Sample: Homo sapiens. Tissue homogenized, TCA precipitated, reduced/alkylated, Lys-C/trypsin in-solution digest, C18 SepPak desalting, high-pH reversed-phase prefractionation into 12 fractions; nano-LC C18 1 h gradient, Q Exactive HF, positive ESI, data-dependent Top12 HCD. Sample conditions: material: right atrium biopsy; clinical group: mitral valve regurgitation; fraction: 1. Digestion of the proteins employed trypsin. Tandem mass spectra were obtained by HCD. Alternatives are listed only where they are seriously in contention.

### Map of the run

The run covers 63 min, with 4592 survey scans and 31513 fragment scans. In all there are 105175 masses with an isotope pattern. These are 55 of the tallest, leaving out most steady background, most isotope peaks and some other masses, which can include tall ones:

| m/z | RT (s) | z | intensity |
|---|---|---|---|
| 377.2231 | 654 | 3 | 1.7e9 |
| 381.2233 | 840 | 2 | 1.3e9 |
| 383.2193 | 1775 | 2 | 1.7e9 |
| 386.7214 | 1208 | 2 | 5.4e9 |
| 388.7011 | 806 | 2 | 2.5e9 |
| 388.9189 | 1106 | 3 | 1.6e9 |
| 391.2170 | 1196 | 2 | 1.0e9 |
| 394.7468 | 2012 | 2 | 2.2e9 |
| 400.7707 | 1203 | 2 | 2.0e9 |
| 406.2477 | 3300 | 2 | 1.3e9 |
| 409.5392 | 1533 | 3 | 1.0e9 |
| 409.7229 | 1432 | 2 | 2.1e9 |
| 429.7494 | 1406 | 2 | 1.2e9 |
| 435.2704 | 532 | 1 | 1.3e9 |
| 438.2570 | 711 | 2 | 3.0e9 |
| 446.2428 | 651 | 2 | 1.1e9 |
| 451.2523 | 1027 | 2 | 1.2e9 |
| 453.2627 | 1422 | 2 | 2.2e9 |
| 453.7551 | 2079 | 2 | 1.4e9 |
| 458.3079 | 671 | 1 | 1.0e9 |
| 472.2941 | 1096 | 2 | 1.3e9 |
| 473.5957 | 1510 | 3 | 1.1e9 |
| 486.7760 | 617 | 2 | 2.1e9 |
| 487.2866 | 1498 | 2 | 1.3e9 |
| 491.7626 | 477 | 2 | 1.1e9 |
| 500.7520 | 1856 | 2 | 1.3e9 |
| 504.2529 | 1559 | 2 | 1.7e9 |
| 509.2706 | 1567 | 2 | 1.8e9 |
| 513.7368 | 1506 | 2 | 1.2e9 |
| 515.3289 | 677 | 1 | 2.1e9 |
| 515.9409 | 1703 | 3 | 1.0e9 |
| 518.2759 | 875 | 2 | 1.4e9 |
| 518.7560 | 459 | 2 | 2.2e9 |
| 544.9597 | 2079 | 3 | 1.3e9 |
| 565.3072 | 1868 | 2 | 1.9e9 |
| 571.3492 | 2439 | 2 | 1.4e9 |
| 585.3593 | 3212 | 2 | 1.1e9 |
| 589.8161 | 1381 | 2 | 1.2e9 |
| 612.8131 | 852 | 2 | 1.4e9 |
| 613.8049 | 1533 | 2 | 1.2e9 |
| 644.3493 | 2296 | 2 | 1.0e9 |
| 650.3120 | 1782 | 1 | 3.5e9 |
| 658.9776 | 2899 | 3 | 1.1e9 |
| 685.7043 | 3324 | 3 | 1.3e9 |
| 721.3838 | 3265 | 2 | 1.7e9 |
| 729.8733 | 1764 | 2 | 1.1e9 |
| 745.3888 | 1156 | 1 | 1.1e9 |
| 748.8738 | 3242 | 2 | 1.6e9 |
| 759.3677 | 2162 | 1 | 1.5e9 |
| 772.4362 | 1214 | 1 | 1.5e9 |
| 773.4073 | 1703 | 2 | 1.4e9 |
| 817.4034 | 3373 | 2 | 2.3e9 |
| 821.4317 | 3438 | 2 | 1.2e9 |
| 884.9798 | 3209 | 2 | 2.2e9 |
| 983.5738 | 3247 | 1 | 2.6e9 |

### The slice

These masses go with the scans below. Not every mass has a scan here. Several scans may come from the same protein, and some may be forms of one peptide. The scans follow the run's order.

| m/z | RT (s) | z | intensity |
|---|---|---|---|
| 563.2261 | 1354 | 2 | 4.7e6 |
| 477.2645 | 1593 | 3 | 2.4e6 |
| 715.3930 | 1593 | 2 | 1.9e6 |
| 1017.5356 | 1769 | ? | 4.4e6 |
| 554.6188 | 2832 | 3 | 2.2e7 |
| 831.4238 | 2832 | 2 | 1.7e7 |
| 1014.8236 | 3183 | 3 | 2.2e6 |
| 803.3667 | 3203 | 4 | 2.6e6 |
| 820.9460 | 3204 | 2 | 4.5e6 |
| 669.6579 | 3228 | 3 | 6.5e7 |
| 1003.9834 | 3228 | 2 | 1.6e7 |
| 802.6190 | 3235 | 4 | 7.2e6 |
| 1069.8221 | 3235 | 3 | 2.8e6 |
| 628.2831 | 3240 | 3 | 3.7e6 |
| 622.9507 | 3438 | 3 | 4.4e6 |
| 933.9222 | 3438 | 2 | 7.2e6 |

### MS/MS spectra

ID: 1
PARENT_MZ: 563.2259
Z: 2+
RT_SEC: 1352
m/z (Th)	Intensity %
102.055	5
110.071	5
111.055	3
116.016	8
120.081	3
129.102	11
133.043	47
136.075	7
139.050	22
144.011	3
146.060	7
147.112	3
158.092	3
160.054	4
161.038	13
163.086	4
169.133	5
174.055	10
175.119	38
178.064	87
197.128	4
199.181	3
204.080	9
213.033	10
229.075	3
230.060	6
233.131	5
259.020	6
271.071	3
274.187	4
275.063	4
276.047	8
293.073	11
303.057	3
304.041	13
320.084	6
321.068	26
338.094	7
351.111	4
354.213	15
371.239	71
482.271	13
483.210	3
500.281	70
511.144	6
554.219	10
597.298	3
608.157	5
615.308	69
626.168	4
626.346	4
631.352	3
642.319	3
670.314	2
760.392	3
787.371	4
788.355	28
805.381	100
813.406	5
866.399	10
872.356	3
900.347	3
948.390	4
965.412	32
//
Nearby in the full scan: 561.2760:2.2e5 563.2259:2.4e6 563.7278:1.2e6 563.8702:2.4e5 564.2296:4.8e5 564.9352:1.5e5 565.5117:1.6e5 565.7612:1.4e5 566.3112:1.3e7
Potential peptides:
  C[Carbamidomethyl]C[Carbamidomethyl]W[Trp->Kynurenin]DEPVR (confidence 90%)
Protein: Acyl-coenzyme A thioesterase 2, mitochondrial (ACOT2, P49753) (or a close relative)
Peak assignments: immonium E (102.055), a1 (133.043), y1-NH3 (158.092), PV-CO internal (169.133), y1 (175.119), PV internal (197.128), y2 (274.187), a2 (293.073), b2-H2O (303.057), b2 (321.068), C[Carbamidomethyl]W[Trp->Kynurenin] internal (351.111), y3-NH3 (354.213), y3 (371.239), y4-H2O (482.271), y7(2+) (483.210), y4 (500.281), b3 (511.144), precursor-H2O(2+) (554.219), y5-H2O (597.298), b4-H2O (608.157), y5 (615.308), b4 (626.168), y6-H2O (787.371), y6-NH3 (788.355), y6 (805.381), y7-NH3 (948.390), y7 (965.412)

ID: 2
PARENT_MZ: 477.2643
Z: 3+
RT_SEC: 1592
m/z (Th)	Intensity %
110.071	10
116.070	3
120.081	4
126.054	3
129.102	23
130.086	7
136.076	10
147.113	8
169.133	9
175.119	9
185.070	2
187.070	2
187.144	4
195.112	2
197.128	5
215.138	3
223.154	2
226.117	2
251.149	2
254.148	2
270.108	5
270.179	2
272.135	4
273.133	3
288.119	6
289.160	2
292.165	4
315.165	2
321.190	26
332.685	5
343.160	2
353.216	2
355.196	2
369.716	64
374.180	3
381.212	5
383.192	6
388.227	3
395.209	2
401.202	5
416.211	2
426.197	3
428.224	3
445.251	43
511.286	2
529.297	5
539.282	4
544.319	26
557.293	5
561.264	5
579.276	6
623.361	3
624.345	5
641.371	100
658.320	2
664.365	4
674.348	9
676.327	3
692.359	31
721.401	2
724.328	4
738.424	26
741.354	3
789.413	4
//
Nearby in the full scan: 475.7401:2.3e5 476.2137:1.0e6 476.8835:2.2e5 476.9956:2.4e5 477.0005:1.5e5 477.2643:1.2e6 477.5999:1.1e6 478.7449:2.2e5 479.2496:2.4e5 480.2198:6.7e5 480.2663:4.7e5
Potential peptides:
  YKGETLPPVGVNR (confidence 98%)
Protein: Acyl-coenzyme A thioesterase 2, mitochondrial (ACOT2, P49753) (or a close relative)
Peak assignments: immonium Y (136.076), PV-CO internal (169.133), y1 (175.119), GE internal (187.070), TL-CO internal (187.144), PP internal (195.112), PV internal (197.128), TL internal (215.138), PVG internal (254.148), GET-H2O internal (270.108), y2-NH3 (272.135), GET internal (288.119), y2 (289.160), b2 (292.165), KGE internal (315.165), y6(2+) (321.190), PVGV internal (353.216), y7(2+) (369.716), y3 (388.227), b7(2+) (395.209), GETL internal (401.202), KGET internal (416.211), y4-NH3 (428.224), y4 (445.251), y5 (544.319), b5-H2O (561.264), b5 (579.276), y6-NH3 (624.345), y6 (641.371), a6 (664.365), b6-H2O (674.348), b6 (692.359), y7-NH3 (721.401), y7 (738.424), b7 (789.413)

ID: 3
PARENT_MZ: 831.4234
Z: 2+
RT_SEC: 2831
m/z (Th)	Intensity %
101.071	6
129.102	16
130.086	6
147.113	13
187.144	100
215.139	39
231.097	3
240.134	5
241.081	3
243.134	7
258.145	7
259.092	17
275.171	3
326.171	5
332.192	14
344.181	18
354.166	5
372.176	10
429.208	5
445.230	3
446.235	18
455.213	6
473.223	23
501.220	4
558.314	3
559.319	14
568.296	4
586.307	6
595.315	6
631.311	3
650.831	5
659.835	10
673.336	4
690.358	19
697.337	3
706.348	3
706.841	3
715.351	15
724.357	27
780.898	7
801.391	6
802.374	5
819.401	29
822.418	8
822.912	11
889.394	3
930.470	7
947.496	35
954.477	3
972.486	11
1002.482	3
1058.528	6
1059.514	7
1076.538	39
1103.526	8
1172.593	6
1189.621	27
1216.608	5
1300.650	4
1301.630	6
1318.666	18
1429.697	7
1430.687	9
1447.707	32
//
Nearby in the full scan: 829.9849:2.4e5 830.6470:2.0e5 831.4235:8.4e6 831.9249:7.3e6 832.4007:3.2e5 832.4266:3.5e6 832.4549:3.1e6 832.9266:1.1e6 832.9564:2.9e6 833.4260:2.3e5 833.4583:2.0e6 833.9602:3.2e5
Potential peptides:
  TIEELEKEMLNGQK (confidence 99%)
Protein: Glycerol-3-phosphate dehydrogenase 1-like protein (GPD1L, Q8N335)
Peak assignments: immonium Q (101.071), y1-H2O (129.102), y1-NH3 (130.086), y1 (147.113), a2 (187.144), b2 (215.139), EE-CO internal (231.097), EE-H2O internal (241.081), IE internal (243.134), y2-NH3 (258.145), EE internal (259.092), y2 (275.171), b3-H2O (326.171), y3 (332.192), b3 (344.181), IEE-H2O internal (354.166), IEE internal (372.176), y4-NH3 (429.208), a4 (445.230), y4 (446.235), b4-H2O (455.213), b4 (473.223), EELE internal (501.220), a5 (558.314), y5 (559.319), b5-H2O (568.296), b5 (586.307), y10(2+) (595.315), y11-H2O(2+) (650.831), y11(2+) (659.835), y6-NH3 (673.336), y6 (690.358), b6-H2O (697.337), b6 (715.351), y12(2+) (724.357), y13(2+) (780.898), y7-H2O (801.391), y7-NH3 (802.374), y7 (819.401), precursor-H2O(2+) (822.418), precursor-NH3(2+) (822.912), y8-NH3 (930.470), y8 (947.496), b8-H2O (954.477), b8 (972.486), y9-H2O (1058.528), y9-NH3 (1059.514), y9 (1076.538), b9 (1103.526), y10-NH3 (1172.593), y10 (1189.621), b10 (1216.608), y11-H2O (1300.650), y11-NH3 (1301.630), y11 (1318.666), y12-H2O (1429.697), y12-NH3 (1430.687), y12 (1447.707)

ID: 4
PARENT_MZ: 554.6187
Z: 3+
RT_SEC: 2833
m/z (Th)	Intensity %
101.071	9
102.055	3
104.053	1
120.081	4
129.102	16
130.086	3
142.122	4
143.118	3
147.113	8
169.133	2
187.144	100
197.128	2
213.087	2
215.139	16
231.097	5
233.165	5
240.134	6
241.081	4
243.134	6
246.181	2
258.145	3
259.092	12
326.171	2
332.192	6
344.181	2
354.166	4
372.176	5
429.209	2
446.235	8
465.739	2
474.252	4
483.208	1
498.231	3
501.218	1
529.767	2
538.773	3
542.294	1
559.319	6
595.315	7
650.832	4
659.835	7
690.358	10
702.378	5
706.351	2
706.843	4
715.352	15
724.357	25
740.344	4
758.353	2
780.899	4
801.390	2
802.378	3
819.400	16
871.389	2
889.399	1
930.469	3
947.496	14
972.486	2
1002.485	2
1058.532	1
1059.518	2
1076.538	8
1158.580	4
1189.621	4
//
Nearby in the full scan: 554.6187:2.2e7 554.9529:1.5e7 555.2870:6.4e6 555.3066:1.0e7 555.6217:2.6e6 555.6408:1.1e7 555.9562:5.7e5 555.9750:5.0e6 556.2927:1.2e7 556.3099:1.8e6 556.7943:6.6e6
The same neutral mass as scan 3, in a different charge state and at about the same time. Shared peaks include scan 3's y7, y8, y9, y10, y10(2+), y11(2+), y12(2+) and y13(2+).
Potential peptides:
  TIEELEKEMLNGQK (confidence 99%)
Protein: Glycerol-3-phosphate dehydrogenase 1-like protein (GPD1L, Q8N335)
Peak assignments: immonium Q (101.071), immonium E (102.055), immonium M (104.053), y1-H2O (129.102), y1-NH3 (130.086), y1 (147.113), a2 (187.144), b2-H2O (197.128), b2 (215.139), EE-CO internal (231.097), EE-H2O internal (241.081), IE internal (243.134), y2-NH3 (258.145), EE internal (259.092), b3-H2O (326.171), y3 (332.192), b3 (344.181), IEE-H2O internal (354.166), IEE internal (372.176), y4-NH3 (429.209), y4 (446.235), y8-NH3(2+) (465.739), y8(2+) (474.252), EELE internal (501.218), y9-H2O(2+) (529.767), y9(2+) (538.773), y5-NH3 (542.294), y5 (559.319), y10(2+) (595.315), y11-H2O(2+) (650.832), y11(2+) (659.835), y6 (690.358), b6 (715.352), y12(2+) (724.357), y13(2+) (780.899), y7-H2O (801.390), y7-NH3 (802.378), y7 (819.400), y8-NH3 (930.469), y8 (947.496), b8 (972.486), y9-H2O (1058.532), y9-NH3 (1059.518), y9 (1076.538), y10 (1189.621)

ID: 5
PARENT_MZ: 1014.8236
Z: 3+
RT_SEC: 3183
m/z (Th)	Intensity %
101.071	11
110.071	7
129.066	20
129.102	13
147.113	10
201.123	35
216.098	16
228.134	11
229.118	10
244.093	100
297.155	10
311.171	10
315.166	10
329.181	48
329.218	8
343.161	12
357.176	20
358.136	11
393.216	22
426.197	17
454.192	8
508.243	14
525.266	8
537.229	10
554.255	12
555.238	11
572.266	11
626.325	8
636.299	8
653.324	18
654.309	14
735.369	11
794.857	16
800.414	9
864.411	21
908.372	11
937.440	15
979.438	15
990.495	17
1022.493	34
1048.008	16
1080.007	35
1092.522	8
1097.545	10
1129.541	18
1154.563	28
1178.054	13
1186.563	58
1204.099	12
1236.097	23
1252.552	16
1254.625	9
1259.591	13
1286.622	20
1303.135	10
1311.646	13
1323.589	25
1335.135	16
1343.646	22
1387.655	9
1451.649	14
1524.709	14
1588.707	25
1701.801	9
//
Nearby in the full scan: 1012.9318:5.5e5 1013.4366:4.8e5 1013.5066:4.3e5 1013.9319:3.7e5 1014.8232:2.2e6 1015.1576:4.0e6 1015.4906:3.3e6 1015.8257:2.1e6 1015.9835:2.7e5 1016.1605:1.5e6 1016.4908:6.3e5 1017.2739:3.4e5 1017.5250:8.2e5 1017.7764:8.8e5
Potential peptides:
  GADINTVNVDGLTALHQAC[Carbamidomethyl]IDENLDM[Oxidation]VK (confidence 99%)
Protein: Protein phosphatase 1 regulatory subunit 12B (PPP1R12B, O60237)
Peak assignments: a2 (101.071), immonium H (110.071), b2 (129.066), y1-H2O (129.102), y1 (147.113), TV internal (201.123), a3 (216.098), IN internal (228.134), DI internal (229.118), b3 (244.093), NTV-H2O internal (297.155), NTV internal (315.166), a4 (329.181), y3-CH4SO (329.218), DIN internal (343.161), b4 (357.176), y3 (393.216), b5-NH3 (454.192), y4 (508.243), b6-H2O (554.255), b6-NH3 (555.238), b6 (572.266), b7-H2O (653.324), b7-NH3 (654.309), y6 (735.369), y13(2+) (794.857), y7-CH4SO (800.414), y7 (864.411), y16(2+) (937.440), y8 (979.438), y18-CH4SO(2+) (990.495), y18(2+) (1022.493), y19-CH4SO(2+) (1048.008), y19(2+) (1080.007), y9 (1092.522), y20-CH4SO(2+) (1097.545), y20(2+) (1129.541), y21-CH4SO(2+) (1154.563), y21-NH3(2+) (1178.054), y21(2+) (1186.563), y22-CH4SO(2+) (1204.099), y22(2+) (1236.097), y10 (1252.552), y23-CH4SO(2+) (1254.625), b24-NH3(2+) (1259.591), y23(2+) (1286.622), y24-CH4SO(2+) (1311.646), y11 (1323.589), y24-NH3(2+) (1335.135), y24(2+) (1343.646), y12-CH4SO (1387.655), y12 (1451.649), y13-CH4SO (1524.709), y13 (1588.707), y14 (1701.801)

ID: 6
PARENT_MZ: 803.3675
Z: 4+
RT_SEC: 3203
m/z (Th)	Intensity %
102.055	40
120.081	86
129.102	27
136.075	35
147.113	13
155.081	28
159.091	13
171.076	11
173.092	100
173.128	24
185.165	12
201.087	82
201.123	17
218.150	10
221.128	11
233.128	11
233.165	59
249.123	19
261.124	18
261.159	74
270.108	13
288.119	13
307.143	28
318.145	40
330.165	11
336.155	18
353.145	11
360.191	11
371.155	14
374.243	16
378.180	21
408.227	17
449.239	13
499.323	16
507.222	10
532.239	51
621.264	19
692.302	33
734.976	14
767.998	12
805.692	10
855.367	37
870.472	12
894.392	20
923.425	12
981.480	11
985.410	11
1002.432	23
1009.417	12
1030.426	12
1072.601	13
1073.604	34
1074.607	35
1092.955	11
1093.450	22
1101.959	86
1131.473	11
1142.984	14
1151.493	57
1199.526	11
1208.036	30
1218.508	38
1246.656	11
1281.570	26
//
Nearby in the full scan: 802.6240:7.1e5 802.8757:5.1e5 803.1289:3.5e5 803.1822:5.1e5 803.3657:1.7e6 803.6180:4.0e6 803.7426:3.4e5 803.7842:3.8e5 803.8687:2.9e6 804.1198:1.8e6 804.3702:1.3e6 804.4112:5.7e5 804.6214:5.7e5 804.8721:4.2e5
Potential peptides:
  AESTFLFLVGQDDHNW[Trp->Kynurenin]KSEFYANEAC[Carbamidomethyl]K (confidence 80%)
Protein: Acyl-coenzyme A thioesterase 2, mitochondrial (ACOT2, P49753) (or a close relative), if the peptide is right
Peak assignments: immonium E (102.055), immonium F (120.081), y1-H2O (129.102), immonium Y (136.075), y1 (147.113), immonium W (159.091), a2 (173.092), b2 (201.087), TF-CO internal (221.128), FL-CO internal (233.165), TF internal (249.123), FL internal (261.159), b3-H2O (270.108), b3 (288.119), y2 (307.143), STF-H2O internal (318.145), STF internal (336.155), b4-H2O (371.155), LFL internal (374.243), y3 (378.180), FLF internal (408.227), STFL internal (449.239), y4 (507.222), y5 (621.264), y6 (692.302), y18(3+) (734.976), y19(3+) (767.998), y20(3+) (805.692), y7 (855.367), y14(2+) (894.392), y8-NH3 (985.410), y8 (1002.432), y16(2+) (1009.417), y18-H2O(2+) (1092.955), y18-NH3(2+) (1093.450), y18(2+) (1101.959), y9 (1131.473), y19-NH3(2+) (1142.984), y19(2+) (1151.493), y20-NH3(2+) (1199.526), y20(2+) (1208.036), y10 (1218.508), y21(2+) (1281.570)

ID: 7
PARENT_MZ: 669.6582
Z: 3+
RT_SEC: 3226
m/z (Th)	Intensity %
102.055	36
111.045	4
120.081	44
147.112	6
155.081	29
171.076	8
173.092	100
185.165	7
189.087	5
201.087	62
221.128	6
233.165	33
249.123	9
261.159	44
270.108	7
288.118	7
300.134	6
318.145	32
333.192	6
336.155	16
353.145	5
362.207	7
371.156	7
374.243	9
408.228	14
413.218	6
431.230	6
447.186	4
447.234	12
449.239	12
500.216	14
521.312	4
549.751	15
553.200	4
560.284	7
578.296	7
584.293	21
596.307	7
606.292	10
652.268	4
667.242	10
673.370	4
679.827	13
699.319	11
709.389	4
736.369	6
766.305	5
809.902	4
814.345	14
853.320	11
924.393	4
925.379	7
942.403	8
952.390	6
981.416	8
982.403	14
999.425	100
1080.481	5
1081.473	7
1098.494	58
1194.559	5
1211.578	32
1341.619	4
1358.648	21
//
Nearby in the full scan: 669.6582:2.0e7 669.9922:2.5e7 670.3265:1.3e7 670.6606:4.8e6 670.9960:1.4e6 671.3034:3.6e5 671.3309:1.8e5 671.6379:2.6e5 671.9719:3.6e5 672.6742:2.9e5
Potential peptides:
  AESTFLFLVGQDDHNWK (confidence 99%)
Protein: Acyl-coenzyme A thioesterase 2, mitochondrial (ACOT2, P49753) (or a close relative)
Peak assignments: immonium E (102.055), immonium F (120.081), y1 (147.112), ST-H2O internal (171.076), a2 (173.092), ST internal (189.087), b2 (201.087), TF-CO internal (221.128), FL-CO internal (233.165), TF internal (249.123), FL internal (261.159), b3-H2O (270.108), b3 (288.118), STF-H2O internal (318.145), y2 (333.192), STF internal (336.155), TFL internal (362.207), b4-H2O (371.156), LFL internal (374.243), FLF internal (408.228), y3 (447.234), STFL internal (449.239), y8(2+) (500.216), FLFL internal (521.312), y9(2+) (549.751), y4 (584.293), y10(2+) (606.292), y11(2+) (679.827), y5 (699.319), y12(2+) (736.369), y13(2+) (809.902), y6 (814.345), y7-H2O (924.393), y7-NH3 (925.379), y7 (942.403), y8-H2O (981.416), y8-NH3 (982.403), y8 (999.425), y9-H2O (1080.481), y9-NH3 (1081.473), y9 (1098.494), y10-NH3 (1194.559), y10 (1211.578), y11-NH3 (1341.619), y11 (1358.648)

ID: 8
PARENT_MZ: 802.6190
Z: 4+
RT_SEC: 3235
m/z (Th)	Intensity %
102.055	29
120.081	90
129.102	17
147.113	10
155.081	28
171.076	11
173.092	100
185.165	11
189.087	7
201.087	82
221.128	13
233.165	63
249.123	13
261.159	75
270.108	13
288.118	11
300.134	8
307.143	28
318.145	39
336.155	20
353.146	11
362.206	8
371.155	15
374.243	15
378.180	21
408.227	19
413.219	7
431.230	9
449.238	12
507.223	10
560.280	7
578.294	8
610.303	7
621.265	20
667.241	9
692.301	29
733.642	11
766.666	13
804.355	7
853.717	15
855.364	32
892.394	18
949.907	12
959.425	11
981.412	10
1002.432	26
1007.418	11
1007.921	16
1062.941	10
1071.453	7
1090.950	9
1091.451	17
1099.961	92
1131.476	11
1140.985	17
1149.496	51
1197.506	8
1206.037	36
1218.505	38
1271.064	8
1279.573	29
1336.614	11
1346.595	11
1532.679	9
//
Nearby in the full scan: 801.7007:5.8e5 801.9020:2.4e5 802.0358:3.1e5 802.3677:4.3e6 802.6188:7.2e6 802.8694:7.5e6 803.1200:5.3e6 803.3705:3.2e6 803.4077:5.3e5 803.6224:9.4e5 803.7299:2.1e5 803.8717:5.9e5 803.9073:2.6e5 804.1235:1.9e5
Potential peptides:
  AESTFLFLVGQDDHNWKSEFYANEAC[Carbamidomethyl]K with an M+1 precursor (confidence 99%)
Protein: Acyl-coenzyme A thioesterase 2, mitochondrial (ACOT2, P49753) (or a close relative)
Peak assignments: immonium E (102.055), immonium F (120.081), y1-H2O (129.102), y1 (147.113), ST-H2O internal (171.076), a2 (173.092), ST internal (189.087), b2 (201.087), TF-CO internal (221.128), FL-CO internal (233.165), TF internal (249.123), FL internal (261.159), b3-H2O (270.108), b3 (288.118), y2 (307.143), STF-H2O internal (318.145), STF internal (336.155), TFL internal (362.206), b4-H2O (371.155), LFL internal (374.243), y3 (378.180), FLF internal (408.227), STFL internal (449.238), y4 (507.223), y5 (621.265), y6 (692.301), y18(3+) (733.642), y19(3+) (766.666), y20(3+) (804.355), y7 (855.364), y14(2+) (892.394), y15(2+) (949.907), y8 (1002.432), y16(2+) (1007.418), y16(2+) 13C (1007.921), y17-NH3(2+) (1062.941), y17(2+) (1071.453), y18-H2O(2+) (1090.950), y18-NH3(2+) (1091.451), y18(2+) (1099.961), y9 (1131.476), y19-NH3(2+) (1140.985), y19(2+) (1149.496), y20(2+) (1206.037), y10 (1218.505), y21-NH3(2+) (1271.064), y21(2+) (1279.573), y11 (1346.595), y12 (1532.679)

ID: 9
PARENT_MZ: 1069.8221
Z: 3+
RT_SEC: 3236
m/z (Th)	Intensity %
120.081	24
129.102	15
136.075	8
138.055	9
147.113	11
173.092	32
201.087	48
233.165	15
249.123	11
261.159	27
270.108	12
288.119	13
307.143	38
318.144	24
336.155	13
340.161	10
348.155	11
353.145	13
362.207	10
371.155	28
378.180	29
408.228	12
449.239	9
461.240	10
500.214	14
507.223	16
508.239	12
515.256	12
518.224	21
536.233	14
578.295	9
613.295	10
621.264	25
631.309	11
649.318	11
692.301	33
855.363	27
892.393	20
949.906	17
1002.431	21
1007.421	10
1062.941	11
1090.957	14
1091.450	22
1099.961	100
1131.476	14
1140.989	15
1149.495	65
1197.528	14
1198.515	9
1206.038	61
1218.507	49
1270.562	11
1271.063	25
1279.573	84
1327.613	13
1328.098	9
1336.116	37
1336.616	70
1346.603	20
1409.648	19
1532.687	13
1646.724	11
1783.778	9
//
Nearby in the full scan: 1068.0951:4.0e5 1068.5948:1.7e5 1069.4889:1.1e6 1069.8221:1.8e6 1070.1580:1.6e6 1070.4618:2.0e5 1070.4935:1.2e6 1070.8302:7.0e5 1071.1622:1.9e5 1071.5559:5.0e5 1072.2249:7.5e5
Potential peptides:
  AESTFLFLVGQDDHNWKSEFYANEAC[Carbamidomethyl]K with an M+1 precursor (confidence 99%)
Protein: Acyl-coenzyme A thioesterase 2, mitochondrial (ACOT2, P49753) (or a close relative)
Peak assignments: immonium F (120.081), y1-H2O (129.102), immonium Y (136.075), y1 (147.113), a2 (173.092), b2 (201.087), FL-CO internal (233.165), TF internal (249.123), FL internal (261.159), b3-H2O (270.108), b3 (288.119), y2 (307.143), STF-H2O internal (318.144), STF internal (336.155), TFL internal (362.207), b4-H2O (371.155), y3 (378.180), FLF internal (408.228), STFL internal (449.239), y4 (507.223), a5 (508.239), b5-H2O (518.224), b5 (536.233), y5 (621.264), b6-H2O (631.309), b6 (649.318), y6 (692.301), y7 (855.363), y14(2+) (892.393), y15(2+) (949.906), y8 (1002.431), y16(2+) (1007.421), y17-NH3(2+) (1062.941), y18-H2O(2+) (1090.957), y18-NH3(2+) (1091.450), y18(2+) (1099.961), y9 (1131.476), y19-NH3(2+) (1140.989), y19(2+) (1149.495), y20-NH3(2+) (1197.528), y20(2+) (1206.038), y10 (1218.507), y21-H2O(2+) (1270.562), y21-NH3(2+) (1271.063), y21(2+) (1279.573), y22(2+) (1336.116), y22(2+) 13C (1336.616), y11 (1346.603), y23(2+) (1409.648), y12 (1532.687), y13 (1646.724), y14 (1783.778)

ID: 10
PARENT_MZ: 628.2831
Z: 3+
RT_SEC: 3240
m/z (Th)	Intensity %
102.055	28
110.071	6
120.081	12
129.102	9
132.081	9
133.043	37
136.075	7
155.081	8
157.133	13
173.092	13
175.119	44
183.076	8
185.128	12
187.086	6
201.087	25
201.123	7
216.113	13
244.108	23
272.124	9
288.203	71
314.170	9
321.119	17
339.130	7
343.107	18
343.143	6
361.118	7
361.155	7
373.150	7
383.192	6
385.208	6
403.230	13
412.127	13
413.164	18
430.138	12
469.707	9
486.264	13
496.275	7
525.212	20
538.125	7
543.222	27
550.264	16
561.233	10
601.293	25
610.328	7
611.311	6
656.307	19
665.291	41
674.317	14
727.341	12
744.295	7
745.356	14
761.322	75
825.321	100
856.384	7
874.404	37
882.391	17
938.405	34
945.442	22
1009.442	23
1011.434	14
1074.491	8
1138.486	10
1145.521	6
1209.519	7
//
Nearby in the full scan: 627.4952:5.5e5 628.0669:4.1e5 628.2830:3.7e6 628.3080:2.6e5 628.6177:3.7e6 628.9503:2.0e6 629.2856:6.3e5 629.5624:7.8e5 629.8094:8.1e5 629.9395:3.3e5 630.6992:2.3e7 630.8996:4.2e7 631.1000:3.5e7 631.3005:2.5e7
Potential peptides:
  EAC[Carbamidomethyl]SILAEALC[Carbamidomethyl]DM[Oxidation]DIR (confidence 99%)
Protein: Protein phosphatase 1 regulatory subunit 12B (PPP1R12B, O60237)
Peak assignments: a1 (102.055), immonium C(cam) (133.043), LA-CO internal (157.133), a2 (173.092), y1 (175.119), b2-H2O (183.076), LA internal (185.128), b2 (201.087), SI internal (201.123), AEA internal (272.124), y2 (288.203), LAE internal (314.170), b3-H2O (343.107), C[Carbamidomethyl]SI-H2O internal (343.143), b3 (361.118), C[Carbamidomethyl]SI internal (361.155), LAEA internal (385.208), y3 (403.230), y6(2+) (413.164), b4-H2O (430.138), y7(2+) (469.707), y4-CH4SO (486.264), C[Carbamidomethyl]DM[Oxidation]D internal (538.125), b5-H2O (543.222), y4 (550.264), b5 (561.233), y5-CH4SO (601.293), b6-H2O (656.307), y5 (665.291), b6 (674.317), b7-H2O (727.341), b7 (745.356), y6-CH4SO (761.322), y6 (825.321), b8-H2O (856.384), b8 (874.404), y7 (938.405), b9 (945.442), y8 (1009.442), y9-CH4SO (1074.491), y9 (1138.486), y10-CH4SO (1145.521), y10 (1209.519)

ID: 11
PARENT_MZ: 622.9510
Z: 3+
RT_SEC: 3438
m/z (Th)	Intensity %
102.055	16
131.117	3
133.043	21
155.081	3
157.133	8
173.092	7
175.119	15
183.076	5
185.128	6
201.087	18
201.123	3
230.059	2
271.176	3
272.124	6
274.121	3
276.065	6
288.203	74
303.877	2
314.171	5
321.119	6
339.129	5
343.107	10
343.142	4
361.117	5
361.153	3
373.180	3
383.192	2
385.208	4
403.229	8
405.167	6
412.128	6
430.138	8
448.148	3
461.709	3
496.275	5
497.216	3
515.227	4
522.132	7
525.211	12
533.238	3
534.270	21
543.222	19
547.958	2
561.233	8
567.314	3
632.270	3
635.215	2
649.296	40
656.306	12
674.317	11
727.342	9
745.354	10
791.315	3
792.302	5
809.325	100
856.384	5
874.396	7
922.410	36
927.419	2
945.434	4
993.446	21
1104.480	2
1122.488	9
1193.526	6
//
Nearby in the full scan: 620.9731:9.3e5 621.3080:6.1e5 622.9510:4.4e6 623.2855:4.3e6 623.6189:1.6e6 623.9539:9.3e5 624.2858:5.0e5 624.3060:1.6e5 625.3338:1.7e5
Against scan 10, the neutral mass is about 16.00 Da lighter. Recurring here: scan 10's b5, b6, b7, b8, b9, y1, y2 and y3. Shifted by that mass, divided by the ion's charge: scan 10's y4 to 534.270, y5 to 649.296, y6 to 809.325, y6(2+) to 405.167, y7 to 922.410.
Potential peptides:
  EAC[Carbamidomethyl]SILAEALC[Carbamidomethyl]DMDIR (confidence 99%)
Protein: Protein phosphatase 1 regulatory subunit 12B (PPP1R12B, O60237)
Peak assignments: a1 (102.055), immonium C(cam) (133.043), LA-CO internal (157.133), a2 (173.092), y1 (175.119), b2-H2O (183.076), LA internal (185.128), b2 (201.087), SI internal (201.123), y2-NH3 (271.176), AEA internal (272.124), LC[Carbamidomethyl] internal (274.121), C[Carbamidomethyl]D internal (276.065), y2 (288.203), LAE internal (314.171), b3-H2O (343.107), C[Carbamidomethyl]SI-H2O internal (343.142), b3 (361.117), C[Carbamidomethyl]SI internal (361.153), LAEA internal (385.208), y3 (403.229), y6(2+) (405.167), b4-H2O (430.138), b4 (448.148), y7(2+) (461.709), C[Carbamidomethyl]DMD internal (522.132), a5 (533.238), y4 (534.270), b5-H2O (543.222), b5 (561.233), y5-NH3 (632.270), y5 (649.296), b6-H2O (656.306), b6 (674.317), b7-H2O (727.342), b7 (745.354), y6-H2O (791.315), y6-NH3 (792.302), y6 (809.325), b8-H2O (856.384), b8 (874.396), y7 (922.410), b9-H2O (927.419), b9 (945.434), y8 (993.446), y9-H2O (1104.480), y9 (1122.488), y10 (1193.526)

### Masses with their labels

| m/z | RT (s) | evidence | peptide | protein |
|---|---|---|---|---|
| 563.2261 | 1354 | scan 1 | C[Carbamidomethyl]C[Carbamidomethyl]W[Trp->Kynurenin]DEPVR | ACOT2 (or a close relative) |
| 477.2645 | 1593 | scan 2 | YKGETLPPVGVNR | ACOT2 (or a close relative) |
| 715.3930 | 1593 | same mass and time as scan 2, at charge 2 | YKGETLPPVGVNR | ACOT2 (or a close relative) |
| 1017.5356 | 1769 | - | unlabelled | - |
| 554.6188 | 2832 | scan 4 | TIEELEKEMLNGQK | GPD1L |
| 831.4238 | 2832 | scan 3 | TIEELEKEMLNGQK | GPD1L |
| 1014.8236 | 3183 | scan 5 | GADINTVNVDGLTALHQAC[Carbamidomethyl]IDENLDM[Oxidation]VK | PPP1R12B |
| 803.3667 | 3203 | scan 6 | AESTFLFLVGQDDHNW[Trp->Kynurenin]KSEFYANEAC[Carbamidomethyl]K (uncertain) | ACOT2 (or a close relative), if the peptide is right |
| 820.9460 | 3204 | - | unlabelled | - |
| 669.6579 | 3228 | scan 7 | AESTFLFLVGQDDHNWK | ACOT2 (or a close relative) |
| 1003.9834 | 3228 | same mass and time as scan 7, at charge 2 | AESTFLFLVGQDDHNWK | ACOT2 (or a close relative) |
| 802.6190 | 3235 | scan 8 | AESTFLFLVGQDDHNWKSEFYANEAC[Carbamidomethyl]K with an M+1 precursor | ACOT2 (or a close relative) |
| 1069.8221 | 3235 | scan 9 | AESTFLFLVGQDDHNWKSEFYANEAC[Carbamidomethyl]K with an M+1 precursor | ACOT2 (or a close relative) |
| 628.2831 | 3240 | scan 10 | EAC[Carbamidomethyl]SILAEALC[Carbamidomethyl]DM[Oxidation]DIR | PPP1R12B |
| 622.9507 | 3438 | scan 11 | EAC[Carbamidomethyl]SILAEALC[Carbamidomethyl]DMDIR | PPP1R12B |
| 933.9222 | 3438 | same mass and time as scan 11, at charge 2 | EAC[Carbamidomethyl]SILAEALC[Carbamidomethyl]DMDIR | PPP1R12B |

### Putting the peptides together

- Scans 1, 2, 7, 8 and 9: 4 peptides of Acyl-coenzyme A thioesterase 2, mitochondrial (ACOT2, P49753). These scans cover residues 75-82, 329-341 and 376-402 of its 483 residues. Each could also come from a close relative. Scan 6 may belong here too.
- Scans 5, 10 and 11: 2 peptides of Protein phosphatase 1 regulatory subunit 12B (PPP1R12B, O60237). These scans cover residues 81-108 and 264-279 of its 982 residues.